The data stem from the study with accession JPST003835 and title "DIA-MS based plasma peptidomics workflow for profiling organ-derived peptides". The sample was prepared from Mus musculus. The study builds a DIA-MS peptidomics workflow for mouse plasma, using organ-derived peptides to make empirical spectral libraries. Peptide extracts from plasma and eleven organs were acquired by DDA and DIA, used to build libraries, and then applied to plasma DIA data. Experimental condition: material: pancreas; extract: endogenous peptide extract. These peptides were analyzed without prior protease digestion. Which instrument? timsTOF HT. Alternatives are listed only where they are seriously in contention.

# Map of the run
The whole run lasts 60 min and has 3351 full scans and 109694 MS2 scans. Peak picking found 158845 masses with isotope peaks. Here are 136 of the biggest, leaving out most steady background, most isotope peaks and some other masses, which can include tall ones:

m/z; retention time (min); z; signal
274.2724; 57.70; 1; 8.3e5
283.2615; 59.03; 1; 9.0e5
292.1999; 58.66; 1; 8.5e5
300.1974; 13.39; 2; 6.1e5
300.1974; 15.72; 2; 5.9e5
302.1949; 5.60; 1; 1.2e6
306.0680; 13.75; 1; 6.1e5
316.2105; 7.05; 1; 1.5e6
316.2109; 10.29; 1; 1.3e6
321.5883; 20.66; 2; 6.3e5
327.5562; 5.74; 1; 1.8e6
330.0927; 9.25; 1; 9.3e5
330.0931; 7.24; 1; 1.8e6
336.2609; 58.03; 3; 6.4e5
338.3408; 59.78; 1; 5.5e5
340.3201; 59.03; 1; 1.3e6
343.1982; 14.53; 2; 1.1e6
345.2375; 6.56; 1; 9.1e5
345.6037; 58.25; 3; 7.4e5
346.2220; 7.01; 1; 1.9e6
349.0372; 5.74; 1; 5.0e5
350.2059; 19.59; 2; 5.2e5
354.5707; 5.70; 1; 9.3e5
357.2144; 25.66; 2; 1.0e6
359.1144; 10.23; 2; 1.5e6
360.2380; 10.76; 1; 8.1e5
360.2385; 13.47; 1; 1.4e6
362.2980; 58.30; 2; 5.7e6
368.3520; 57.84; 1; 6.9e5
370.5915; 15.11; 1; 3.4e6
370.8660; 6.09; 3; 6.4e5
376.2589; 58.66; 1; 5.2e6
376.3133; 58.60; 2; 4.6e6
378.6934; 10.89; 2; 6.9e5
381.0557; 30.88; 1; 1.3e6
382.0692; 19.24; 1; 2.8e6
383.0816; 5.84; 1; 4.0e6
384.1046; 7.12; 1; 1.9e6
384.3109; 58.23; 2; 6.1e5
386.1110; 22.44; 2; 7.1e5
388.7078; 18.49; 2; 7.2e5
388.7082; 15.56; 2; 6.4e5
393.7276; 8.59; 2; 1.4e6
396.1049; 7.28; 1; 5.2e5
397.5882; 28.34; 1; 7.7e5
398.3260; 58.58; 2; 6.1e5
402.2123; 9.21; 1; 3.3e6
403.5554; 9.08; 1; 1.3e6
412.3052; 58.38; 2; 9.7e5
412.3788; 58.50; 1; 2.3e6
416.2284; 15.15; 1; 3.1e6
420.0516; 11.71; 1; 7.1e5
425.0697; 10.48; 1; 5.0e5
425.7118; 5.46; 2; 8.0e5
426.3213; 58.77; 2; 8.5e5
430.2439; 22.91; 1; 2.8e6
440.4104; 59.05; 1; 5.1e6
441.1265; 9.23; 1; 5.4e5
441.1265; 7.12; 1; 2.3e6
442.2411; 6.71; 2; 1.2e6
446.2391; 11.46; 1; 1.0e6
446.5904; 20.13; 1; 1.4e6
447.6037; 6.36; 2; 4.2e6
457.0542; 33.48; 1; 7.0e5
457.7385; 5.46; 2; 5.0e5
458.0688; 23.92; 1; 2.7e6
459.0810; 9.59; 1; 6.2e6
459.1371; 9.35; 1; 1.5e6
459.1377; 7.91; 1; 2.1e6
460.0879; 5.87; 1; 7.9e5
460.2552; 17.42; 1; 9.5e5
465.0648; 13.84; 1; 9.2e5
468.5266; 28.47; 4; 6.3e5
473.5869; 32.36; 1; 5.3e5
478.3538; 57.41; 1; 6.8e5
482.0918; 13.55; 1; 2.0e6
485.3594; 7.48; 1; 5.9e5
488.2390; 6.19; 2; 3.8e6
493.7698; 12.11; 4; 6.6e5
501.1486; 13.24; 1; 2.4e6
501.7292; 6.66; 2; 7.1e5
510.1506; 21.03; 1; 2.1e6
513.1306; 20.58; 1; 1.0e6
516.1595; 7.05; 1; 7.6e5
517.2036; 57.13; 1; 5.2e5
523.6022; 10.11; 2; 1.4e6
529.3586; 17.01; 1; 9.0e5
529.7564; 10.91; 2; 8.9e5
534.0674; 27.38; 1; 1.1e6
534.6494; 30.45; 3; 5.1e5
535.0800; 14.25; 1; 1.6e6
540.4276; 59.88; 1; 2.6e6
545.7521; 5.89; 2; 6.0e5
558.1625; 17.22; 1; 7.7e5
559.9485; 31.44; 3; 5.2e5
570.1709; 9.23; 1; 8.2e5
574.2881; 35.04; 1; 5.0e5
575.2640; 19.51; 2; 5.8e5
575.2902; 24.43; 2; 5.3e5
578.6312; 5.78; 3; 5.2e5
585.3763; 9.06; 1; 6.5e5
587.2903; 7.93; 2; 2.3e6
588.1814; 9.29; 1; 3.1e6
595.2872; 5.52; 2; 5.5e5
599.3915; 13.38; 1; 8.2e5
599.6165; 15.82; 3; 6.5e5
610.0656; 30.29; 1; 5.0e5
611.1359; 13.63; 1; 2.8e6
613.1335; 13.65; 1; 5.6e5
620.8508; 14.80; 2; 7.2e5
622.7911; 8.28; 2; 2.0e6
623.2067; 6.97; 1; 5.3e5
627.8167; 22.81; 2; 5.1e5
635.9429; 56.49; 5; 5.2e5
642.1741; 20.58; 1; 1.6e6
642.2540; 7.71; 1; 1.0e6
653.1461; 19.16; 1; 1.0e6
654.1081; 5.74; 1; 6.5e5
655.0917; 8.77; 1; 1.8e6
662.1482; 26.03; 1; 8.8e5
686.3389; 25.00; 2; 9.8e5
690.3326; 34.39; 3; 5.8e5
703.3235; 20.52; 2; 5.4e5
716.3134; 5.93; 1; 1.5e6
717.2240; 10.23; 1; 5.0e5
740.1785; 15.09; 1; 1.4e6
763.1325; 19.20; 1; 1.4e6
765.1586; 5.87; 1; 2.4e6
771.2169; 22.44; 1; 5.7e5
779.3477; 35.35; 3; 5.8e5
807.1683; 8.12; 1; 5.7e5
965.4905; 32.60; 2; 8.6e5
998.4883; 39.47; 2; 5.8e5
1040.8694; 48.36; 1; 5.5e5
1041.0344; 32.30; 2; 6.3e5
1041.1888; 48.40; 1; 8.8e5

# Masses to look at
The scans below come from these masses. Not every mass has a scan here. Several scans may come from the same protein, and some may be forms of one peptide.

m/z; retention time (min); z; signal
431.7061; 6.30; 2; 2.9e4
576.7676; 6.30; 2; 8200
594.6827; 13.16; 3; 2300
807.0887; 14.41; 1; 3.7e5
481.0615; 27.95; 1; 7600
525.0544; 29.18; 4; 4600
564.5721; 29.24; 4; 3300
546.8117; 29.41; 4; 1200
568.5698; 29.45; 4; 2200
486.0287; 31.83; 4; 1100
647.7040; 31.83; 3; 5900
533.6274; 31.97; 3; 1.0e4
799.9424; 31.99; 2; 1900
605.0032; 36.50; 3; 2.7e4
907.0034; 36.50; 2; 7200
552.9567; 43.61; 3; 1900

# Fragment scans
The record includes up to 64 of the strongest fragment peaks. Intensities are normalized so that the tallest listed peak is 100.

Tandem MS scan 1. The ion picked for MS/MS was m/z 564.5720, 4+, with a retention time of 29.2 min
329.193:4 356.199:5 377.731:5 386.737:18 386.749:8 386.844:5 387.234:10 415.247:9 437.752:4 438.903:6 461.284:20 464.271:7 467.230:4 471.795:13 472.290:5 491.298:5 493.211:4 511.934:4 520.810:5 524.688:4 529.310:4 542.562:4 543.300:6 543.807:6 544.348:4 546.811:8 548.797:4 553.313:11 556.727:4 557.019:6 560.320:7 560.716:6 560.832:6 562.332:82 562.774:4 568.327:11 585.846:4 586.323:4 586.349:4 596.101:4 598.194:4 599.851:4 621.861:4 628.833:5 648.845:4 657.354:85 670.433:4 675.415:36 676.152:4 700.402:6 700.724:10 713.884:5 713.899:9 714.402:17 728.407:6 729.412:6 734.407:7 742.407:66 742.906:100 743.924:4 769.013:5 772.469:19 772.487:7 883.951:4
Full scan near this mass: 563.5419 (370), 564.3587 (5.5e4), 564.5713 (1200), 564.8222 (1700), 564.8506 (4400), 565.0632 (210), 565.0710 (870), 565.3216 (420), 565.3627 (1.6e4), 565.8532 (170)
Sequence: RPAIDYNRVLDLGPITKRSA (99%)
Annotated peaks:
329.193 4 unassigned
356.199 5 unassigned
377.731 5 y7-H2O++
386.737 18 y7++
386.749 8 unassigned
386.844 5 unassigned
387.234 10 unassigned
415.247 9 y8++
437.752 4 unassigned
438.903 6 unassigned
461.284 20 y4
464.271 7 unassigned
467.230 4 unassigned
471.795 13 y9++
472.290 5 unassigned
491.298 5 unassigned
493.211 4 unassigned
511.934 4 unassigned
520.810 5 unassigned
524.688 4 unassigned
529.310 4 y10++
542.562 4 unassigned
543.300 6 b9++
543.807 6 b9++ isotope
544.348 4 unassigned
546.811 8 unassigned
548.797 4 unassigned
553.313 11 b5
556.727 4 unassigned
557.019 6 unassigned
560.320 7 parent-NH3++++
560.716 6 unassigned
560.832 6 unassigned
562.332 82 y5
562.774 4 unassigned
568.327 11 y15+++
585.846 4 y11++
586.323 4 unassigned
586.349 4 y11++ isotope
596.101 4 unassigned
598.194 4 unassigned
599.851 4 unassigned
621.861 4 unassigned
628.833 5 unassigned
648.845 4 b11-NH3++
657.354 85 b11++
670.433 4 unassigned
675.415 36 y6
676.152 4 unassigned
700.402 6 y19+++
700.724 10 unassigned
713.884 5 unassigned
713.899 9 b12++
714.402 17 unassigned
728.407 6 unassigned
729.412 6 unassigned
734.407 7 unassigned
742.407 66 b13++
742.906 100 b13++ isotope
743.924 4 unassigned
769.013 5 unassigned
772.469 19 y7
772.487 7 unassigned
883.951 4 unassigned

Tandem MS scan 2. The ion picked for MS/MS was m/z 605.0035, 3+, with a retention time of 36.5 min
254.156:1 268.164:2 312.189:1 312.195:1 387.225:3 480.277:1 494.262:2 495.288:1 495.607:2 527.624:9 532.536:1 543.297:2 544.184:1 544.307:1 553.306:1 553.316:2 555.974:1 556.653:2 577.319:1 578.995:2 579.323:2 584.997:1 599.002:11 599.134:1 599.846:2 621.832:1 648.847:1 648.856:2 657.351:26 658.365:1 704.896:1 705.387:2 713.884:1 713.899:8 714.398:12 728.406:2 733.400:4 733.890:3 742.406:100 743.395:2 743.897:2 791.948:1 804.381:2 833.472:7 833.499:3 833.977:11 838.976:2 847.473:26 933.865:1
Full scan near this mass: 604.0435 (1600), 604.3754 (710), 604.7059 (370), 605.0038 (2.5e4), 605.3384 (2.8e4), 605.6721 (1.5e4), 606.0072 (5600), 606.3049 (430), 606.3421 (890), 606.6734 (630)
Relative to scan 1, the neutral mass is about 442.27 Da lighter. Shared peaks include that scan's b5, b9++, b11++, b12++ and b13++.
Sequence: RPAIDYNRVLDLGPIT (90%)
Annotated peaks:
254.156 1 unassigned
268.164 2 int. LGP
312.189 1 y3-H2O
312.195 1 unassigned
387.225 3 y4
480.277 1 unassigned
494.262 2 unassigned
495.288 1 unassigned
495.607 2 unassigned
527.624 9 unassigned
532.536 1 unassigned
543.297 2 b9++
544.184 1 unassigned
544.307 1 unassigned
553.306 1 b5
553.316 2 unassigned
555.974 1 unassigned
556.653 2 unassigned
577.319 1 unassigned
578.995 2 unassigned
579.323 2 unassigned
584.997 1 unassigned
599.002 11 parent-H2O+++
599.134 1 unassigned
599.846 2 b10++
621.832 1 unassigned
648.847 1 b11-NH3++
648.856 2 unassigned
657.351 26 b11++
658.365 1 unassigned
704.896 1 b12-H2O++
705.387 2 b12-NH3++
713.884 1 unassigned
713.899 8 b12++
714.398 12 b12++ isotope
728.406 2 unassigned
733.400 4 b13-H2O++
733.890 3 b13-NH3++
742.406 100 b13++
743.395 2 unassigned
743.897 2 unassigned
791.948 1 unassigned
804.381 2 unassigned
833.472 7 unassigned
833.499 3 unassigned
833.977 11 unassigned
838.976 2 unassigned
847.473 26 b15++
933.865 1 unassigned

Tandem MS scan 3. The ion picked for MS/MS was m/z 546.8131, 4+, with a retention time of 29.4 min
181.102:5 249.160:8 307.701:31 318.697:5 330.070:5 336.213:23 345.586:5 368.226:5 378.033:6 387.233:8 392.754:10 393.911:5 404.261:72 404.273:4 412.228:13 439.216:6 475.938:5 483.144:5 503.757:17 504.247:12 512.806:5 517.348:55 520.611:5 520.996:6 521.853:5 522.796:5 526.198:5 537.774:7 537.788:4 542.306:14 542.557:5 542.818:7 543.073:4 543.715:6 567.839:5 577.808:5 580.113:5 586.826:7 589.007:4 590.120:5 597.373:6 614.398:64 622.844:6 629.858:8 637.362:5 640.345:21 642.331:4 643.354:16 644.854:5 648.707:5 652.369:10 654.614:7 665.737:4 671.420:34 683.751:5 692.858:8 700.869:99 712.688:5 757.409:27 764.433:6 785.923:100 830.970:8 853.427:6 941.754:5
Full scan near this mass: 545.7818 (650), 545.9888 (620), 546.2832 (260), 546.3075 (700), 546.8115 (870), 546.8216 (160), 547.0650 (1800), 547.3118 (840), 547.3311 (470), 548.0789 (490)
Sequence: SRPAIDYNRVLDLGPITKR (90%)
Annotated peaks:
181.102 5 unassigned
249.160 8 unassigned
307.701 31 y5++
318.697 5 unassigned
330.070 5 unassigned
336.213 23 y6++
345.586 5 unassigned
368.226 5 unassigned
378.033 6 unassigned
387.233 8 y3-NH3
392.754 10 y7++
393.911 5 unassigned
404.261 72 y3
404.273 4 unassigned
412.228 13 b4
439.216 6 unassigned
475.938 5 unassigned
483.144 5 unassigned
503.757 17 unassigned
504.247 12 unassigned
512.806 5 unassigned
517.348 55 y4
520.611 5 unassigned
520.996 6 unassigned
521.853 5 unassigned
522.796 5 unassigned
526.198 5 unassigned
537.774 7 unassigned
537.788 4 unassigned
542.306 14 parent-H2O++++
542.557 5 parent-NH3++++
542.818 7 unassigned
543.073 4 unassigned
543.715 6 unassigned
567.839 5 unassigned
577.808 5 b10-H2O++
580.113 5 unassigned
586.826 7 unassigned
589.007 4 unassigned
590.120 5 unassigned
597.373 6 y5-NH3
614.398 64 y5
622.844 6 unassigned
629.858 8 unassigned
637.362 5 unassigned
640.345 21 b6
642.331 4 unassigned
643.354 16 b11++
644.854 5 unassigned
648.707 5 unassigned
652.369 10 unassigned
654.614 7 unassigned
665.737 4 unassigned
671.420 34 y6
683.751 5 unassigned
692.858 8 unassigned
700.869 99 b12++
712.688 5 unassigned
757.409 27 b13++
764.433 6 y13-NH3++
785.923 100 b14++
830.970 8 unassigned
853.427 6 unassigned
941.754 5 unassigned

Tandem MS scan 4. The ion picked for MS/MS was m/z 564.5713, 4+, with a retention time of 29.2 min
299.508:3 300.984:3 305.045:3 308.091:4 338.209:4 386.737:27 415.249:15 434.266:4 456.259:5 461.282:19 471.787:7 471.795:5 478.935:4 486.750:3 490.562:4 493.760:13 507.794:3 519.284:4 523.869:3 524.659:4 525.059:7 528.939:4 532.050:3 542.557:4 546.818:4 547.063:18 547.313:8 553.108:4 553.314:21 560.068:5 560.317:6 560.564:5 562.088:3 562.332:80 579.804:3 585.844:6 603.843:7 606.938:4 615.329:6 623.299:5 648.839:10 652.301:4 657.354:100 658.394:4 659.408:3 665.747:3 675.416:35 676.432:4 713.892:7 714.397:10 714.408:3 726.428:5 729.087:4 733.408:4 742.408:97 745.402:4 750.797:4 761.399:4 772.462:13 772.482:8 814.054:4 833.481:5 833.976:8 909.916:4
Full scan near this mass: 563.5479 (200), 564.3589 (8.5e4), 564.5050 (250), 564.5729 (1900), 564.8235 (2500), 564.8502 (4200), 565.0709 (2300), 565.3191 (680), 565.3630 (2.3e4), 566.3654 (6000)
Same precursor as scan 1 and at about the same time. The peaks in common include that scan's y4, y5, y6, y7, y7++, y8++, y9++ and y11++.
Sequence: RPAIDYNRVLDLGPITKRSA (90%)
Annotated peaks:
299.508 3 unassigned
300.984 3 unassigned
305.045 3 unassigned
308.091 4 unassigned
338.209 4 y6++
386.737 27 y7++
415.249 15 y8++
434.266 4 unassigned
456.259 5 unassigned
461.282 19 y4
471.787 7 y9++
471.795 5 unassigned
478.935 4 unassigned
486.750 3 unassigned
490.562 4 unassigned
493.760 13 b8++
507.794 3 unassigned
519.284 4 unassigned
523.869 3 unassigned
524.659 4 unassigned
525.059 7 unassigned
528.939 4 unassigned
532.050 3 unassigned
542.557 4 unassigned
546.818 4 unassigned
547.063 18 unassigned
547.313 8 unassigned
553.108 4 unassigned
553.314 21 b5
560.068 5 parent-H2O++++
560.317 6 parent-NH3++++
560.564 5 parent-NH3++++ isotope
562.088 3 unassigned
562.332 80 y5
579.804 3 unassigned
585.844 6 y11++
603.843 7 unassigned
606.938 4 unassigned
615.329 6 unassigned
623.299 5 unassigned
648.839 10 b11-NH3++
652.301 4 unassigned
657.354 100 b11++
658.394 4 y6-NH3
659.408 3 unassigned
665.747 3 unassigned
675.416 35 y6
676.432 4 unassigned
713.892 7 b12++
714.397 10 b12++ isotope
714.408 3 unassigned
726.428 5 unassigned
729.087 4 unassigned
733.408 4 b13-H2O++
742.408 97 b13++
745.402 4 unassigned
750.797 4 unassigned
761.399 4 unassigned
772.462 13 y7
772.482 8 unassigned
814.054 4 unassigned
833.481 5 unassigned
833.976 8 unassigned
909.916 4 unassigned

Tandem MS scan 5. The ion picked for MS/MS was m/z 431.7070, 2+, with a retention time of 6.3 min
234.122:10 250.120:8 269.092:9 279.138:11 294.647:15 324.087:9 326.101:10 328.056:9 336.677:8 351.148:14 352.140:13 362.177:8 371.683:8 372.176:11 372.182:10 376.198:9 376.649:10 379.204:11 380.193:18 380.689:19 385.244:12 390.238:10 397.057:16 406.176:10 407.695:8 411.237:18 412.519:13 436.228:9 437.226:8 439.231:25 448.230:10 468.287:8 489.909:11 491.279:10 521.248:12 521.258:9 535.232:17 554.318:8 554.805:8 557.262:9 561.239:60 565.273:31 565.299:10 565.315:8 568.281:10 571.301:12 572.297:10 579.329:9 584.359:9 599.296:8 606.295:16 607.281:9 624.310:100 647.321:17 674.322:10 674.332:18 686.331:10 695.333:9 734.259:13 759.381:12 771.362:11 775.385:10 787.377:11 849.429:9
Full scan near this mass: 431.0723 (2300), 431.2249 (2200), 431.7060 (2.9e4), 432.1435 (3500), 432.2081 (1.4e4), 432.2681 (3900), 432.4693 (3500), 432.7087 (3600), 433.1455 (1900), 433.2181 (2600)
Sequence: STIHQGYG (99%)
Annotated peaks:
234.122 10 unassigned
250.120 8 unassigned
269.092 9 unassigned
279.138 11 unassigned
294.647 15 unassigned
324.087 9 unassigned
326.101 10 unassigned
328.056 9 unassigned
336.677 8 unassigned
351.148 14 unassigned
352.140 13 unassigned
362.177 8 unassigned
371.683 8 unassigned
372.176 11 unassigned
372.182 10 unassigned
376.198 9 unassigned
376.649 10 unassigned
379.204 11 unassigned
380.193 18 unassigned
380.689 19 unassigned
385.244 12 unassigned
390.238 10 unassigned
397.057 16 unassigned
406.176 10 unassigned
407.695 8 unassigned
411.237 18 a4
412.519 13 unassigned
436.228 9 int. IHQG
437.226 8 unassigned
439.231 25 b4
448.230 10 unassigned
468.287 8 unassigned
489.909 11 unassigned
491.279 10 unassigned
521.248 12 unassigned
521.258 9 unassigned
535.232 17 unassigned
554.318 8 unassigned
554.805 8 unassigned
557.262 9 unassigned
561.239 60 y5
565.273 31 unassigned
565.299 10 unassigned
565.315 8 unassigned
568.281 10 unassigned
571.301 12 unassigned
572.297 10 unassigned
579.329 9 unassigned
584.359 9 unassigned
599.296 8 unassigned
606.295 16 b6-H2O
607.281 9 b6-NH3
624.310 100 b6
647.321 17 unassigned
674.322 10 y6
674.332 18 unassigned
686.331 10 unassigned
695.333 9 unassigned
734.259 13 unassigned
759.381 12 a7
771.362 11 unassigned
775.385 10 y7
787.377 11 b7
849.429 9 unassigned

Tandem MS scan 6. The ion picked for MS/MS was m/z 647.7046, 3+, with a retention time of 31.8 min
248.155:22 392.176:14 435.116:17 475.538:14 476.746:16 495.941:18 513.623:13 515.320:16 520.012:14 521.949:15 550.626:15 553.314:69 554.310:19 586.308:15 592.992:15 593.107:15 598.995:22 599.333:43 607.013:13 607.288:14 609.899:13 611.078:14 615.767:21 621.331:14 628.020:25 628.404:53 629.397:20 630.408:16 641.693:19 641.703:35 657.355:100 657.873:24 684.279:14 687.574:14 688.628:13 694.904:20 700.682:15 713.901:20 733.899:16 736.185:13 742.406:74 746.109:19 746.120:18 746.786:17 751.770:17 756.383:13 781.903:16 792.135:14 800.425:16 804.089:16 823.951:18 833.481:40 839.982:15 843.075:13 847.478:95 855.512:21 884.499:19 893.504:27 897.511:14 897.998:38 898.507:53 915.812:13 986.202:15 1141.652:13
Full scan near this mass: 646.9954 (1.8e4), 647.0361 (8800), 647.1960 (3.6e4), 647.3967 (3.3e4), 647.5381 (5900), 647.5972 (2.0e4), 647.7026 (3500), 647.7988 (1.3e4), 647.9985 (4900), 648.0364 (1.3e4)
Against scan 2, the neutral mass is about 128.10 Da heavier. The peaks in common include scan 2's b5, b11++, b12++, b13++ and b15++. Shifted by that mass: scan 2's y4 to 515.320 (y5 here).
Sequence: RPAIDYNRVLDLGPITK (90%)
Annotated peaks:
248.155 22 unassigned
392.176 14 unassigned
435.116 17 unassigned
475.538 14 unassigned
476.746 16 unassigned
495.941 18 unassigned
513.623 13 unassigned
515.320 16 y5
520.012 14 unassigned
521.949 15 unassigned
550.626 15 unassigned
553.314 69 b5
554.310 19 unassigned
586.308 15 unassigned
592.992 15 unassigned
593.107 15 unassigned
598.995 22 unassigned
599.333 43 unassigned
607.013 13 unassigned
607.288 14 unassigned
609.899 13 unassigned
611.078 14 unassigned
615.767 21 unassigned
621.331 14 unassigned
628.020 25 unassigned
628.404 53 y6
629.397 20 unassigned
630.408 16 unassigned
641.693 19 unassigned
641.703 35 parent-H2O+++
657.355 100 b11++
657.873 24 unassigned
684.279 14 unassigned
687.574 14 unassigned
688.628 13 unassigned
694.904 20 y12++
700.682 15 unassigned
713.901 20 b12++
733.899 16 b13-NH3++
736.185 13 unassigned
742.406 74 b13++
746.109 19 unassigned
746.120 18 unassigned
746.786 17 unassigned
751.770 17 unassigned
756.383 13 unassigned
781.903 16 unassigned
792.135 14 unassigned
800.425 16 unassigned
804.089 16 unassigned
823.951 18 unassigned
833.481 40 unassigned
839.982 15 unassigned
843.075 13 unassigned
847.478 95 b15++
855.512 21 unassigned
884.499 19 y16-NH3++
893.504 27 unassigned
897.511 14 unassigned
897.998 38 b16++
898.507 53 b16++ isotope
915.812 13 unassigned
986.202 15 unassigned
1141.652 13 unassigned

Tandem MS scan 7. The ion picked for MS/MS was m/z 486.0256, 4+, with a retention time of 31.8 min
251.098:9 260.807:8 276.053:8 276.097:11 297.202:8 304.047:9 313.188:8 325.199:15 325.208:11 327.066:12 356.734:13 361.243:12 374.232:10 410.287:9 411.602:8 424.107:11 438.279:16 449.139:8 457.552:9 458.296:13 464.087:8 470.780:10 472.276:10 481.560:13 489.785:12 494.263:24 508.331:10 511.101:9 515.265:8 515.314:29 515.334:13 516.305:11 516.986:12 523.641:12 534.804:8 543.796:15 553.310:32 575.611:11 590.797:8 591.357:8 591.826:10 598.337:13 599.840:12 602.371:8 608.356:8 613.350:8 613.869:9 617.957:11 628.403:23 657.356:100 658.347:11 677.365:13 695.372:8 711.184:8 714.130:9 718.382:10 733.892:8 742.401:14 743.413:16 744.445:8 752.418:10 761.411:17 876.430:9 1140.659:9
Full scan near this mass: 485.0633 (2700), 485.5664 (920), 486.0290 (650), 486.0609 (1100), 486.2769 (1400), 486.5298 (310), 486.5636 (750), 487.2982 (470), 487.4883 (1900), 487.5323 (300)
Same neutral mass as scan 6, in a different charge state and at about the same time. Shared peaks include scan 6's b5, b11++, b13++, y5 and y6.
Sequence: RPAIDYNRVLDLGPITK (90%)
Annotated peaks:
251.098 9 unassigned
260.807 8 unassigned
276.053 8 unassigned
276.097 11 unassigned
297.202 8 a3
304.047 9 unassigned
313.188 8 unassigned
325.199 15 b3
325.208 11 unassigned
327.066 12 unassigned
356.734 13 unassigned
361.243 12 y3
374.232 10 unassigned
410.287 9 a4
411.602 8 unassigned
424.107 11 unassigned
438.279 16 b4
449.139 8 unassigned
457.552 9 unassigned
458.296 13 y4
464.087 8 unassigned
470.780 10 unassigned
472.276 10 unassigned
481.560 13 unassigned
489.785 12 unassigned
494.263 24 unassigned
508.331 10 unassigned
511.101 9 unassigned
515.265 8 unassigned
515.314 29 y5
515.334 13 unassigned
516.305 11 unassigned
516.986 12 unassigned
523.641 12 unassigned
534.804 8 unassigned
543.796 15 unassigned
553.310 32 b5
575.611 11 unassigned
590.797 8 unassigned
591.357 8 unassigned
591.826 10 unassigned
598.337 13 unassigned
599.840 12 b10++
602.371 8 unassigned
608.356 8 unassigned
613.350 8 unassigned
613.869 9 unassigned
617.957 11 unassigned
628.403 23 y6
657.356 100 b11++
658.347 11 unassigned
677.365 13 unassigned
695.372 8 unassigned
711.184 8 unassigned
714.130 9 unassigned
718.382 10 unassigned
733.892 8 b13-NH3++
742.401 14 b13++
743.413 16 y13-H2O++
744.445 8 unassigned
752.418 10 y13++
761.411 17 unassigned
876.430 9 unassigned
1140.659 9 unassigned

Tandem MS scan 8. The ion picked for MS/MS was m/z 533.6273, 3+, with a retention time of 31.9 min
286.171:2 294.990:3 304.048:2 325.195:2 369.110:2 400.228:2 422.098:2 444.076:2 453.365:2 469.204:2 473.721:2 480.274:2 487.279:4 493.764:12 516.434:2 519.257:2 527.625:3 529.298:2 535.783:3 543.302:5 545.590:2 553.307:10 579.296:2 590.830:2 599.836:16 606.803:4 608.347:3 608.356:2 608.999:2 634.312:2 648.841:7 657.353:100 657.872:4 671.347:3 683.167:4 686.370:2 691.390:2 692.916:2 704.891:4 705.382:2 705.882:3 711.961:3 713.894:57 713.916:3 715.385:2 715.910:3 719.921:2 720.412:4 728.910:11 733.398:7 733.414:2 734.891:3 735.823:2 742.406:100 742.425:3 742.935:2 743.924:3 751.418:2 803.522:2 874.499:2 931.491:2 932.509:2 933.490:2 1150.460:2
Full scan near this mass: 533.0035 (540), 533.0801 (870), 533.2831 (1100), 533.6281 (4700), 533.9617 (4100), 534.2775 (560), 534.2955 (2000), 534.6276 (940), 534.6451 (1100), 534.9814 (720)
Relative to scan 2, this peptide measures about 214.13 Da lighter. Shared peaks include that scan's b5, b9++, b10++, b11++, b12++ and b13++.
Sequence: RPAIDYNRVLDLGP (99%)
Annotated peaks:
286.171 2 y3
294.990 3 unassigned
304.048 2 unassigned
325.195 2 b3
369.110 2 unassigned
400.228 2 unassigned
422.098 2 unassigned
444.076 2 unassigned
453.365 2 unassigned
469.204 2 unassigned
473.721 2 unassigned
480.274 2 unassigned
487.279 4 unassigned
493.764 12 b8++
516.434 2 unassigned
519.257 2 unassigned
527.625 3 parent-H2O+++
529.298 2 unassigned
535.783 3 unassigned
543.302 5 b9++
545.590 2 unassigned
553.307 10 b5
579.296 2 unassigned
590.830 2 b10-H2O++
599.836 16 b10++
606.803 4 unassigned
608.347 3 unassigned
608.356 2 unassigned
608.999 2 unassigned
634.312 2 unassigned
648.841 7 b11-NH3++
657.353 100 b11++
657.872 4 unassigned
671.347 3 unassigned
683.167 4 unassigned
686.370 2 unassigned
691.390 2 unassigned
692.916 2 unassigned
704.891 4 b12-H2O++
705.382 2 b12-NH3++
705.882 3 b12-NH3++ isotope
711.961 3 unassigned
713.894 57 b12++
713.916 3 unassigned
715.385 2 unassigned
715.910 3 unassigned
719.921 2 unassigned
720.412 4 unassigned
728.910 11 unassigned
733.398 7 b13-H2O++
733.414 2 unassigned
734.891 3 unassigned
735.823 2 unassigned
742.406 100 b13++
742.425 3 unassigned
742.935 2 unassigned
743.924 3 unassigned
751.418 2 unassigned
803.522 2 unassigned
874.499 2 unassigned
931.491 2 unassigned
932.509 2 unassigned
933.490 2 unassigned
1150.460 2 unassigned

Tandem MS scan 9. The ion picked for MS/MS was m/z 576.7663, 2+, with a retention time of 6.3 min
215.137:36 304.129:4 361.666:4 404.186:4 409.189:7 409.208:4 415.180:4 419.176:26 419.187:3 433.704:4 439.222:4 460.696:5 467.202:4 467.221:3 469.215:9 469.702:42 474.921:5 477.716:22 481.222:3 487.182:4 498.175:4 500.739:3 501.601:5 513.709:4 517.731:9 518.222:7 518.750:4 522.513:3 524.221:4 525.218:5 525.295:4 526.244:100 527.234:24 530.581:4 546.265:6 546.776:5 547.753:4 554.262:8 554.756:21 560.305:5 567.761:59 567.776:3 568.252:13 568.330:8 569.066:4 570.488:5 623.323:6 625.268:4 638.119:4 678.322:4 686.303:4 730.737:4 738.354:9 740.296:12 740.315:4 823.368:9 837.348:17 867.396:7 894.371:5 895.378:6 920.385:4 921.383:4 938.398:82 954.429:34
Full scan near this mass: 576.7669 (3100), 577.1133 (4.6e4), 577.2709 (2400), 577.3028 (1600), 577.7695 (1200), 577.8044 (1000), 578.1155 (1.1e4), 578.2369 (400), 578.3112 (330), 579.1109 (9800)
Sequence: TPSEDRHDPV (99%)
Annotated peaks:
215.137 36 y2
304.129 4 unassigned
361.666 4 unassigned
404.186 4 unassigned
409.189 7 unassigned
409.208 4 unassigned
415.180 4 b4
419.176 26 unassigned
419.187 3 unassigned
433.704 4 unassigned
439.222 4 unassigned
460.696 5 b8-H2O++
467.202 4 unassigned
467.221 3 y4
469.215 9 unassigned
469.702 42 b8++
474.921 5 unassigned
477.716 22 y8++
481.222 3 unassigned
487.182 4 unassigned
498.175 4 unassigned
500.739 3 unassigned
501.601 5 unassigned
513.709 4 unassigned
517.731 9 y9-NH3++
518.222 7 b9++
518.750 4 unassigned
522.513 3 unassigned
524.221 4 int. DRHD
525.218 5 unassigned
525.295 4 unassigned
526.244 100 y9++
527.234 24 unassigned
530.581 4 unassigned
546.265 6 unassigned
546.776 5 unassigned
547.753 4 unassigned
554.262 8 unassigned
554.756 21 unassigned
560.305 5 unassigned
567.761 59 parent-H2O++
567.776 3 unassigned
568.252 13 parent-NH3++
568.330 8 unassigned
569.066 4 unassigned
570.488 5 unassigned
623.323 6 y5
625.268 4 unassigned
638.119 4 unassigned
678.322 4 unassigned
686.303 4 b6
730.737 4 unassigned
738.354 9 y6
740.296 12 unassigned
740.315 4 unassigned
823.368 9 b7
837.348 17 unassigned
867.396 7 y7
894.371 5 unassigned
895.378 6 unassigned
920.385 4 b8-H2O
921.383 4 b8-NH3
938.398 82 b8
954.429 34 y8

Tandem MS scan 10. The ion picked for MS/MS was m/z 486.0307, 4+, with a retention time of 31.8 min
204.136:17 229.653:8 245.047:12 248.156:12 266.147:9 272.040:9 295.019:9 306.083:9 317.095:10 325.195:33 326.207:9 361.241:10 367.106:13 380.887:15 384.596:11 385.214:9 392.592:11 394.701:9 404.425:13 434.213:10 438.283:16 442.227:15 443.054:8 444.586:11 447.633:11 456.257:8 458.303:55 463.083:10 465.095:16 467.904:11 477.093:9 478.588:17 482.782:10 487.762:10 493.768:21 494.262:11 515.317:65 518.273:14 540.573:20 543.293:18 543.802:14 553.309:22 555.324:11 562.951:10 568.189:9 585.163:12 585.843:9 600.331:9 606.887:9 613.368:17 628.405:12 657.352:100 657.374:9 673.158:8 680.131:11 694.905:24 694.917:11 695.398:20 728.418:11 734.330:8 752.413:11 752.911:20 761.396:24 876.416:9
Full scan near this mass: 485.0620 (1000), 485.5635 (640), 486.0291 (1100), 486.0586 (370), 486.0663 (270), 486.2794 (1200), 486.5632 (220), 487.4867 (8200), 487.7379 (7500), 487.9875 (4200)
The same neutral mass as scan 6, in a different charge state and at about the same time. The peaks in common include that scan's b5, b11++, y5, y6 and y12++.
Sequence: RPAIDYNRVLDLGPITK (99%)
Annotated peaks:
204.136 17 unassigned
229.653 8 y4++
245.047 12 unassigned
248.156 12 y2
266.147 9 unassigned
272.040 9 unassigned
295.019 9 unassigned
306.083 9 unassigned
317.095 10 unassigned
325.195 33 b3
326.207 9 unassigned
361.241 10 y3
367.106 13 unassigned
380.887 15 unassigned
384.596 11 unassigned
385.214 9 unassigned
392.592 11 unassigned
394.701 9 unassigned
404.425 13 unassigned
434.213 10 int. YNR
438.283 16 b4
442.227 15 unassigned
443.054 8 unassigned
444.586 11 unassigned
447.633 11 unassigned
456.257 8 unassigned
458.303 55 y4
463.083 10 unassigned
465.095 16 unassigned
467.904 11 unassigned
477.093 9 unassigned
478.588 17 unassigned
482.782 10 unassigned
487.762 10 unassigned
493.768 21 b8++
494.262 11 unassigned
515.317 65 y5
518.273 14 unassigned
540.573 20 unassigned
543.293 18 b9++
543.802 14 unassigned
553.309 22 b5
555.324 11 unassigned
562.951 10 unassigned
568.189 9 unassigned
585.163 12 unassigned
585.843 9 unassigned
600.331 9 unassigned
606.887 9 unassigned
613.368 17 y11++
628.405 12 y6
657.352 100 b11++
657.374 9 unassigned
673.158 8 unassigned
680.131 11 unassigned
694.905 24 y12++
694.917 11 unassigned
695.398 20 unassigned
728.418 11 unassigned
734.330 8 unassigned
752.413 11 y13++
752.911 20 y13++ isotope
761.396 24 unassigned
876.416 9 unassigned

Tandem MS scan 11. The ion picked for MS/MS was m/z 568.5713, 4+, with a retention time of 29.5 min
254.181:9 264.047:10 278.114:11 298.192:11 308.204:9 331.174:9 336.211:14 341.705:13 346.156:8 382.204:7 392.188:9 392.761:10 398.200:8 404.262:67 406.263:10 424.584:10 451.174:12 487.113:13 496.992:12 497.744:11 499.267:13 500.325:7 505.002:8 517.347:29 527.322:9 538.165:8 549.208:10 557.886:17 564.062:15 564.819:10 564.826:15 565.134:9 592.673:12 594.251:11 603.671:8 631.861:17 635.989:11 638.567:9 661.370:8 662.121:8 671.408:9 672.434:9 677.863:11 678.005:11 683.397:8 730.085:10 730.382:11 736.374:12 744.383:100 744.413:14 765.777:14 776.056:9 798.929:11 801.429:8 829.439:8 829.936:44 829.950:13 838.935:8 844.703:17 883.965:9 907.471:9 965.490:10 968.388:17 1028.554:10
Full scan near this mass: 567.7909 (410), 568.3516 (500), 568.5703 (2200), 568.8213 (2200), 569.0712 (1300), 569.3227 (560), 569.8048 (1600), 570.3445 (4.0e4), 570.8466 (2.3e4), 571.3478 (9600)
Against scan 3, the neutral mass is about 87.03 Da heavier. Recurring here: that scan's y3, y4, y6, y6++ and y7++. Shifted by that mass, divided by the ion's charge: scan 3's b4 to 499.267 (b5 here), b12++ to 744.383 (b13++ here), b14++ to 829.439 (b15++ here).
Sequence: SSRPAIDYNRVLDLGPITKR (90%)
Annotated peaks:
254.181 9 unassigned
264.047 10 unassigned
278.114 11 unassigned
298.192 11 unassigned
308.204 9 unassigned
331.174 9 b3
336.211 14 y6++
341.705 13 unassigned
346.156 8 unassigned
382.204 7 unassigned
392.188 9 unassigned
392.761 10 y7++
398.200 8 unassigned
404.262 67 y3
406.263 10 unassigned
424.584 10 unassigned
451.174 12 unassigned
487.113 13 unassigned
496.992 12 unassigned
497.744 11 unassigned
499.267 13 b5
500.325 7 y4-NH3
505.002 8 unassigned
517.347 29 y4
527.322 9 unassigned
538.165 8 unassigned
549.208 10 unassigned
557.886 17 unassigned
564.062 15 parent-H2O++++
564.819 10 unassigned
564.826 15 unassigned
565.134 9 unassigned
592.673 12 unassigned
594.251 11 unassigned
603.671 8 unassigned
631.861 17 unassigned
635.989 11 unassigned
638.567 9 unassigned
661.370 8 unassigned
662.121 8 unassigned
671.408 9 y6
672.434 9 unassigned
677.863 11 b12-H2O++
678.005 11 unassigned
683.397 8 unassigned
730.085 10 unassigned
730.382 11 unassigned
736.374 12 unassigned
744.383 100 b13++
744.413 14 unassigned
765.777 14 unassigned
776.056 9 unassigned
798.929 11 unassigned
801.429 8 unassigned
829.439 8 b15++
829.936 44 unassigned
829.950 13 unassigned
838.935 8 unassigned
844.703 17 unassigned
883.965 9 unassigned
907.471 9 unassigned
965.490 10 unassigned
968.388 17 unassigned
1028.554 10 unassigned

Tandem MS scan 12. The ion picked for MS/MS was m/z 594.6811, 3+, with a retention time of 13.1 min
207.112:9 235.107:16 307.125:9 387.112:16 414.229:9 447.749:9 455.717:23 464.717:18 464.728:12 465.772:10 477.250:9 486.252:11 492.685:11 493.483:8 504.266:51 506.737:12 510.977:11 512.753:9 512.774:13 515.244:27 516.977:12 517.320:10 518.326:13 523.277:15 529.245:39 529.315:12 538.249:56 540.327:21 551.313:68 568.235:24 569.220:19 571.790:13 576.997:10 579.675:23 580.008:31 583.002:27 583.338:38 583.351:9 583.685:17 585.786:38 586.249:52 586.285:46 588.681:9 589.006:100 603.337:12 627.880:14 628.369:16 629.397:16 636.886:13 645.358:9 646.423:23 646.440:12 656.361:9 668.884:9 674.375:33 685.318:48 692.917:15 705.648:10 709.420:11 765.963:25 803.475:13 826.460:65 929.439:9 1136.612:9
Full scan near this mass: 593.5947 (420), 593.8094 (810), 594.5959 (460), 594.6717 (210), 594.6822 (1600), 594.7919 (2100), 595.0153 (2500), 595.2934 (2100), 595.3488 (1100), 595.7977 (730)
Sequence: YAFKQGKEAIKATSKL-[Amidated] (90%)
Annotated peaks:
207.112 9 a2
235.107 16 b2
307.125 9 unassigned
387.112 16 unassigned
414.229 9 unassigned
447.749 9 unassigned
455.717 23 unassigned
464.717 18 unassigned
464.728 12 unassigned
465.772 10 unassigned
477.250 9 unassigned
486.252 11 unassigned
492.685 11 unassigned
493.483 8 unassigned
504.266 51 unassigned
506.737 12 unassigned
510.977 11 unassigned
512.753 9 unassigned
512.774 13 unassigned
515.244 27 unassigned
516.977 12 unassigned
517.320 10 unassigned
518.326 13 y5
523.277 15 unassigned
529.245 39 unassigned
529.315 12 unassigned
538.249 56 unassigned
540.327 21 y15+++
551.313 68 unassigned
568.235 24 unassigned
569.220 19 unassigned
571.790 13 unassigned
576.997 10 unassigned
579.675 23 unassigned
580.008 31 unassigned
583.002 27 unassigned
583.338 38 unassigned
583.351 9 unassigned
583.685 17 unassigned
585.786 38 unassigned
586.249 52 unassigned
586.285 46 unassigned
588.681 9 parent-H2O+++
589.006 100 parent-NH3+++
603.337 12 unassigned
627.880 14 y12-H2O++
628.369 16 y12-NH3++
629.397 16 y6-NH3
636.886 13 y12++
645.358 9 unassigned
646.423 23 y6
646.440 12 unassigned
656.361 9 unassigned
668.884 9 unassigned
674.375 33 unassigned
685.318 48 unassigned
692.917 15 unassigned
705.648 10 unassigned
709.420 11 unassigned
765.963 25 y14-NH3++
803.475 13 unassigned
826.460 65 b15++
929.439 9 unassigned
1136.612 9 b10

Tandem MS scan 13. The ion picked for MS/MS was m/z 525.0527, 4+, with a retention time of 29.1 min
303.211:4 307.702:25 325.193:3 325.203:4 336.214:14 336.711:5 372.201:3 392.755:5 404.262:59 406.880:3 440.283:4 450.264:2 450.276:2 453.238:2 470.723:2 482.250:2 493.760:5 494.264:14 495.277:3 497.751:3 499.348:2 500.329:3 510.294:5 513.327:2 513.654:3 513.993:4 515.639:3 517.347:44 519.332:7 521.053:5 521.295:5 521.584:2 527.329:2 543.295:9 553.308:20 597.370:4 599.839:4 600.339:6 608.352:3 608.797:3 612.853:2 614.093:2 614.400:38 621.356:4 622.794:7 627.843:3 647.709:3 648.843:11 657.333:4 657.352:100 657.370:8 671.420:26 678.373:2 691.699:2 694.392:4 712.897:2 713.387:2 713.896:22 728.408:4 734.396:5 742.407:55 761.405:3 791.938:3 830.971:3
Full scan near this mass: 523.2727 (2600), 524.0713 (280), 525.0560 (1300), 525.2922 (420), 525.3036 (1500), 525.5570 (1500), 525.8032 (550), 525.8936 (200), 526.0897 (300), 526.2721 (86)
Against scan 3, the neutral mass is about 87.04 Da lighter. Shared peaks include that scan's y3, y4, y5, y5++, y6, y6++ and y7++. Shifted by that mass, divided by the ion's charge: scan 3's b6 to 553.308 (b5 here), b11++ to 599.839 (b10++ here), b12++ to 657.352 (b11++ here), b13++ to 713.896 (b12++ here), b14++ to 742.407 (b13++ here).
Sequence: RPAIDYNRVLDLGPITKR (99%)
Annotated peaks:
303.211 4 y2
307.702 25 y5++
325.193 3 unassigned
325.203 4 b3
336.214 14 y6++
336.711 5 unassigned
372.201 3 unassigned
392.755 5 y7++
404.262 59 y3
406.880 3 unassigned
440.283 4 int. PITK
450.264 2 y8++
450.276 2 unassigned
453.238 2 unassigned
470.723 2 unassigned
482.250 2 unassigned
493.760 5 b8++
494.264 14 unassigned
495.277 3 b13+++
497.751 3 unassigned
499.348 2 unassigned
500.329 3 unassigned
510.294 5 unassigned
513.327 2 unassigned
513.654 3 unassigned
513.993 4 unassigned
515.639 3 y13+++
517.347 44 y4
519.332 7 unassigned
521.053 5 unassigned
521.295 5 unassigned
521.584 2 unassigned
527.329 2 unassigned
543.295 9 b9++
553.308 20 b5
597.370 4 y5-NH3
599.839 4 b10++
600.339 6 unassigned
608.352 3 unassigned
608.797 3 unassigned
612.853 2 unassigned
614.093 2 unassigned
614.400 38 y5
621.356 4 unassigned
622.794 7 unassigned
627.843 3 unassigned
647.709 3 y17+++
648.843 11 b11-NH3++
657.333 4 unassigned
657.352 100 b11++
657.370 8 unassigned
671.420 26 y6
678.373 2 unassigned
691.699 2 unassigned
694.392 4 unassigned
712.897 2 unassigned
713.387 2 unassigned
713.896 22 b12++
728.408 4 unassigned
734.396 5 unassigned
742.407 55 b13++
761.405 3 unassigned
791.938 3 unassigned
830.971 3 unassigned

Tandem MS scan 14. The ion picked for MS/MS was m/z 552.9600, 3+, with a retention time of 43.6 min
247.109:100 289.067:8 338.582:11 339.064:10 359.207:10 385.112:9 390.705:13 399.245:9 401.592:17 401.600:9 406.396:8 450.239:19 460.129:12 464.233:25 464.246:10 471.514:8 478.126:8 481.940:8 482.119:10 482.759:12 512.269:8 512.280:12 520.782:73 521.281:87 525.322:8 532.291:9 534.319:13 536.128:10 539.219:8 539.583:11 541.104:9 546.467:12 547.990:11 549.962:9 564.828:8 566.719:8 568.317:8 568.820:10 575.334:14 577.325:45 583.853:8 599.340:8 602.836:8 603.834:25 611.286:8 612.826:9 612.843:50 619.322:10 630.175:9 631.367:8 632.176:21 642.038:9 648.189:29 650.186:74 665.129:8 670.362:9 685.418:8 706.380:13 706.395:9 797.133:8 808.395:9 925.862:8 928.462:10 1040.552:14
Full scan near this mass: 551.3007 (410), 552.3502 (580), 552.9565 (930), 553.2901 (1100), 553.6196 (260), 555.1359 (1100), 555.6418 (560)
Sequence: KGTPHTTGFLLAWPM (99%)
Annotated peaks:
247.109 100 y2
289.067 8 unassigned
338.582 11 unassigned
339.064 10 unassigned
359.207 10 unassigned
385.112 9 unassigned
390.705 13 b8++
399.245 9 unassigned
401.592 17 unassigned
401.600 9 unassigned
406.396 8 unassigned
450.239 19 unassigned
460.129 12 unassigned
464.233 25 b9++
464.246 10 unassigned
471.514 8 unassigned
478.126 8 unassigned
481.940 8 unassigned
482.119 10 unassigned
482.759 12 unassigned
512.269 8 b10-NH3++
512.280 12 unassigned
520.782 73 b10++
521.281 87 b5
525.322 8 unassigned
532.291 9 unassigned
534.319 13 unassigned
536.128 10 unassigned
539.219 8 unassigned
539.583 11 unassigned
541.104 9 unassigned
546.467 12 unassigned
547.990 11 unassigned
549.962 9 unassigned
564.828 8 unassigned
566.719 8 unassigned
568.317 8 b11-H2O++
568.820 10 b11-NH3++
575.334 14 unassigned
577.325 45 b11++
583.853 8 unassigned
599.340 8 unassigned
602.836 8 unassigned
603.834 25 b12-H2O++
611.286 8 unassigned
612.826 9 unassigned
612.843 50 b12++
619.322 10 unassigned
630.175 9 unassigned
631.367 8 unassigned
632.176 21 unassigned
642.038 9 unassigned
648.189 29 unassigned
650.186 74 unassigned
665.129 8 unassigned
670.362 9 unassigned
685.418 8 unassigned
706.380 13 unassigned
706.395 9 unassigned
797.133 8 unassigned
808.395 9 unassigned
925.862 8 unassigned
928.462 10 unassigned
1040.552 14 b10

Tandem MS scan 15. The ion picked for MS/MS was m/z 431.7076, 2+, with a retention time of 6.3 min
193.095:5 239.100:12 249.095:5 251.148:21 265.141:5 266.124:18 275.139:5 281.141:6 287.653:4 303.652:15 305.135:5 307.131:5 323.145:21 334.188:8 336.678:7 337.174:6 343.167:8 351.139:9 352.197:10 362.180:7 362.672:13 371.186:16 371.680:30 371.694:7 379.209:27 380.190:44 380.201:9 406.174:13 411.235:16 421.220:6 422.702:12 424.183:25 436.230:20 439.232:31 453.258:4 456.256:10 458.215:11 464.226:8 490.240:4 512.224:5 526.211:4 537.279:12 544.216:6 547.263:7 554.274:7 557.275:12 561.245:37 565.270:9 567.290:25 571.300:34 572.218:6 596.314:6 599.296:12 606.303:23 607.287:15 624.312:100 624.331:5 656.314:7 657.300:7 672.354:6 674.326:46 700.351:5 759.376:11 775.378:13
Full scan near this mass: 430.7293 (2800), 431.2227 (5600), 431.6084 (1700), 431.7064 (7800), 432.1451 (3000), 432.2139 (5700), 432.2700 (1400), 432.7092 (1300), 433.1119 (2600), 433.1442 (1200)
The same precursor as scan 5 and at about the same time. The peaks in common include that scan's b4, b6, y5, y6 and y7.
Sequence: STIHQGYG (99%)
Annotated peaks:
193.095 5 unassigned
239.100 12 y2
249.095 5 unassigned
251.148 21 unassigned
265.141 5 unassigned
266.124 18 int. HQ
275.139 5 b5-H2O++
281.141 6 unassigned
287.653 4 unassigned
303.652 15 b6-H2O++
305.135 5 unassigned
307.131 5 unassigned
323.145 21 int. HQG
334.188 8 int. TIH-H2O
336.678 7 unassigned
337.174 6 unassigned
343.167 8 unassigned
351.139 9 unassigned
352.197 10 int. TIH
362.180 7 unassigned
362.672 13 unassigned
371.186 16 unassigned
371.680 30 unassigned
371.694 7 unassigned
379.209 27 int. IHQ
380.190 44 unassigned
380.201 9 unassigned
406.174 13 y4-H2O
411.235 16 a4
421.220 6 b4-H2O
422.702 12 parent-H2O++
424.183 25 y4
436.230 20 int. IHQG
439.232 31 b4
453.258 4 unassigned
456.256 10 unassigned
458.215 11 unassigned
464.226 8 unassigned
490.240 4 unassigned
512.224 5 unassigned
526.211 4 unassigned
537.279 12 unassigned
544.216 6 y5-NH3
547.263 7 unassigned
554.274 7 unassigned
557.275 12 unassigned
561.245 37 y5
565.270 9 unassigned
567.290 25 b5
571.300 34 unassigned
572.218 6 unassigned
596.314 6 a6
599.296 12 unassigned
606.303 23 b6-H2O
607.287 15 b6-NH3
624.312 100 b6
624.331 5 unassigned
656.314 7 unassigned
657.300 7 y6-NH3
672.354 6 unassigned
674.326 46 y6
700.351 5 unassigned
759.376 11 unassigned
775.378 13 y7

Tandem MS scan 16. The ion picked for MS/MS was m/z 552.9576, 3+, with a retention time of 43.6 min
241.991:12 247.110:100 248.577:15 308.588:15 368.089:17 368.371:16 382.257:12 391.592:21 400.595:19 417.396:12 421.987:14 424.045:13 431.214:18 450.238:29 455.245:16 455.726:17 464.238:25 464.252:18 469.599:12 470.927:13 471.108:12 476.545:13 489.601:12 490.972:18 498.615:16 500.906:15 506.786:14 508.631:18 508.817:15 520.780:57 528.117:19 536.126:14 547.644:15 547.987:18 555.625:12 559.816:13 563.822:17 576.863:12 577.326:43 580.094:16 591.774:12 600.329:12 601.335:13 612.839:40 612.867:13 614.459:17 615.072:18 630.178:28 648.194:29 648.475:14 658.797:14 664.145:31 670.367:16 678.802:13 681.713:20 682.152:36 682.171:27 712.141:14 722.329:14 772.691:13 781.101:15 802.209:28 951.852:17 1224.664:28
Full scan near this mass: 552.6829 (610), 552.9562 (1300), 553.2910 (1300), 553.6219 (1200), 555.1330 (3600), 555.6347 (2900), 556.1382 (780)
Same precursor as scan 14 and at about the same time. Recurring here: scan 14's b9++, b10++, b11++, b12++ and y2.
Sequence: KGTPHTTGFLLAWPM (90%)
Annotated peaks:
241.991 12 unassigned
247.110 100 y2
248.577 15 unassigned
308.588 15 unassigned
368.089 17 unassigned
368.371 16 unassigned
382.257 12 unassigned
391.592 21 unassigned
400.595 19 unassigned
417.396 12 unassigned
421.987 14 unassigned
424.045 13 unassigned
431.214 18 unassigned
450.238 29 unassigned
455.245 16 unassigned
455.726 17 b9-NH3++
464.238 25 b9++
464.252 18 unassigned
469.599 12 unassigned
470.927 13 unassigned
471.108 12 unassigned
476.545 13 unassigned
489.601 12 unassigned
490.972 18 unassigned
498.615 16 unassigned
500.906 15 unassigned
506.786 14 unassigned
508.631 18 unassigned
508.817 15 unassigned
520.780 57 b10++
528.117 19 unassigned
536.126 14 unassigned
547.644 15 unassigned
547.987 18 unassigned
555.625 12 unassigned
559.816 13 unassigned
563.822 17 unassigned
576.863 12 unassigned
577.326 43 b11++
580.094 16 unassigned
591.774 12 unassigned
600.329 12 unassigned
601.335 13 unassigned
612.839 40 b12++
612.867 13 unassigned
614.459 17 unassigned
615.072 18 unassigned
630.178 28 unassigned
648.194 29 unassigned
648.475 14 unassigned
658.797 14 unassigned
664.145 31 unassigned
670.367 16 unassigned
678.802 13 unassigned
681.713 20 unassigned
682.152 36 unassigned
682.171 27 unassigned
712.141 14 unassigned
722.329 14 unassigned
772.691 13 unassigned
781.101 15 unassigned
802.209 28 unassigned
951.852 17 unassigned
1224.664 28 b12

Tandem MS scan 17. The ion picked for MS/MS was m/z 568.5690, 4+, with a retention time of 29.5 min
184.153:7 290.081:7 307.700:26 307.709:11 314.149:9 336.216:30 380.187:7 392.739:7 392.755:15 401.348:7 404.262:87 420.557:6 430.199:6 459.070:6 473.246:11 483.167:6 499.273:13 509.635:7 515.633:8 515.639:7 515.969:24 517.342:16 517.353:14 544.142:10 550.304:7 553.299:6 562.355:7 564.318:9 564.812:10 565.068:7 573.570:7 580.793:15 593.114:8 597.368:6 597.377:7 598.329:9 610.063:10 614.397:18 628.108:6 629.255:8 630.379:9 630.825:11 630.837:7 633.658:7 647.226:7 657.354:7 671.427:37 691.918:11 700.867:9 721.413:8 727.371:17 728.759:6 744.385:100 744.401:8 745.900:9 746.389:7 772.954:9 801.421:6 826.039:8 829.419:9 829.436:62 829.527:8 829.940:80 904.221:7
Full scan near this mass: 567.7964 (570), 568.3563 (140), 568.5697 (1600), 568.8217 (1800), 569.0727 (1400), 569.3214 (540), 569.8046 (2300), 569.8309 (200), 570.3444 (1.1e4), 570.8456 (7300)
Same precursor as scan 11 and at about the same time. Shared peaks include that scan's b13++, b15++, y3, y4, y6++ and y7++.
Sequence: SSRPAIDYNRVLDLGPITKR (90%)
Annotated peaks:
184.153 7 unassigned
290.081 7 unassigned
307.700 26 y5++
307.709 11 unassigned
314.149 9 b3-NH3
336.216 30 y6++
380.187 7 unassigned
392.739 7 unassigned
392.755 15 y7++
401.348 7 unassigned
404.262 87 y3
420.557 6 b11+++
430.199 6 unassigned
459.070 6 unassigned
473.246 11 unassigned
483.167 6 unassigned
499.273 13 unassigned
509.635 7 unassigned
515.633 8 y13+++
515.639 7 unassigned
515.969 24 unassigned
517.342 16 y4
517.353 14 unassigned
544.142 10 unassigned
550.304 7 unassigned
553.299 6 b15+++
562.355 7 unassigned
564.318 9 parent-NH3++++
564.812 10 unassigned
565.068 7 unassigned
573.570 7 unassigned
580.793 15 b10++
593.114 8 unassigned
597.368 6 y5-NH3
597.377 7 unassigned
598.329 9 unassigned
610.063 10 unassigned
614.397 18 y5
628.108 6 unassigned
629.255 8 unassigned
630.379 9 unassigned
630.825 11 unassigned
630.837 7 unassigned
633.658 7 unassigned
647.226 7 unassigned
657.354 7 unassigned
671.427 37 y6
691.918 11 unassigned
700.867 9 unassigned
721.413 8 unassigned
727.371 17 b7
728.759 6 y19+++
744.385 100 b13++
744.401 8 unassigned
745.900 9 unassigned
746.389 7 unassigned
772.954 9 y13++
801.421 6 unassigned
826.039 8 unassigned
829.419 9 unassigned
829.436 62 b15++
829.527 8 unassigned
829.940 80 b15++ isotope
904.221 7 unassigned

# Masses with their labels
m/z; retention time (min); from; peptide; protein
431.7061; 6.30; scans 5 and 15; STIHQGYG; Gp2
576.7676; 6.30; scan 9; TPSEDRHDPV; Gp2
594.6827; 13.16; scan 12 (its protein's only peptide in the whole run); YAFKQGKEAIKATSKL-[Amidated]; Col6a6 (rests on one peptide)
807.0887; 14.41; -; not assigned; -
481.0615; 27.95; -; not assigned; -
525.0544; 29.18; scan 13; RPAIDYNRVLDLGPITKR; Gp2
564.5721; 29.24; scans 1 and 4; RPAIDYNRVLDLGPITKRSA; Gp2
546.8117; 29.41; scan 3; SRPAIDYNRVLDLGPITKR; Gp2
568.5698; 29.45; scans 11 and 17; SSRPAIDYNRVLDLGPITKR; Gp2
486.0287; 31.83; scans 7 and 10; RPAIDYNRVLDLGPITK; Gp2
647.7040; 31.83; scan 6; RPAIDYNRVLDLGPITK; Gp2
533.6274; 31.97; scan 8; RPAIDYNRVLDLGP; Gp2
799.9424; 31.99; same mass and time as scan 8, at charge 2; RPAIDYNRVLDLGP; Gp2
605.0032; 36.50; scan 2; RPAIDYNRVLDLGPIT; Gp2
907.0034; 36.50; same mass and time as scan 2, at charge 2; RPAIDYNRVLDLGPIT; Gp2
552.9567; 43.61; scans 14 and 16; KGTPHTTGFLLAWPM; Gp2

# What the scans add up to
- Scans 1, 2, 3, 4, 5, 6, 7, 8, 9, 10, 11, 13, 14, 15, 16 and 17: 10 peptides of Pancreatic secretory granule membrane major glycoprotein GP2 (Gp2, Q9D733). These scans cover residues 22-29, 398-407, 478-499 and 506-520 of its 531 residues.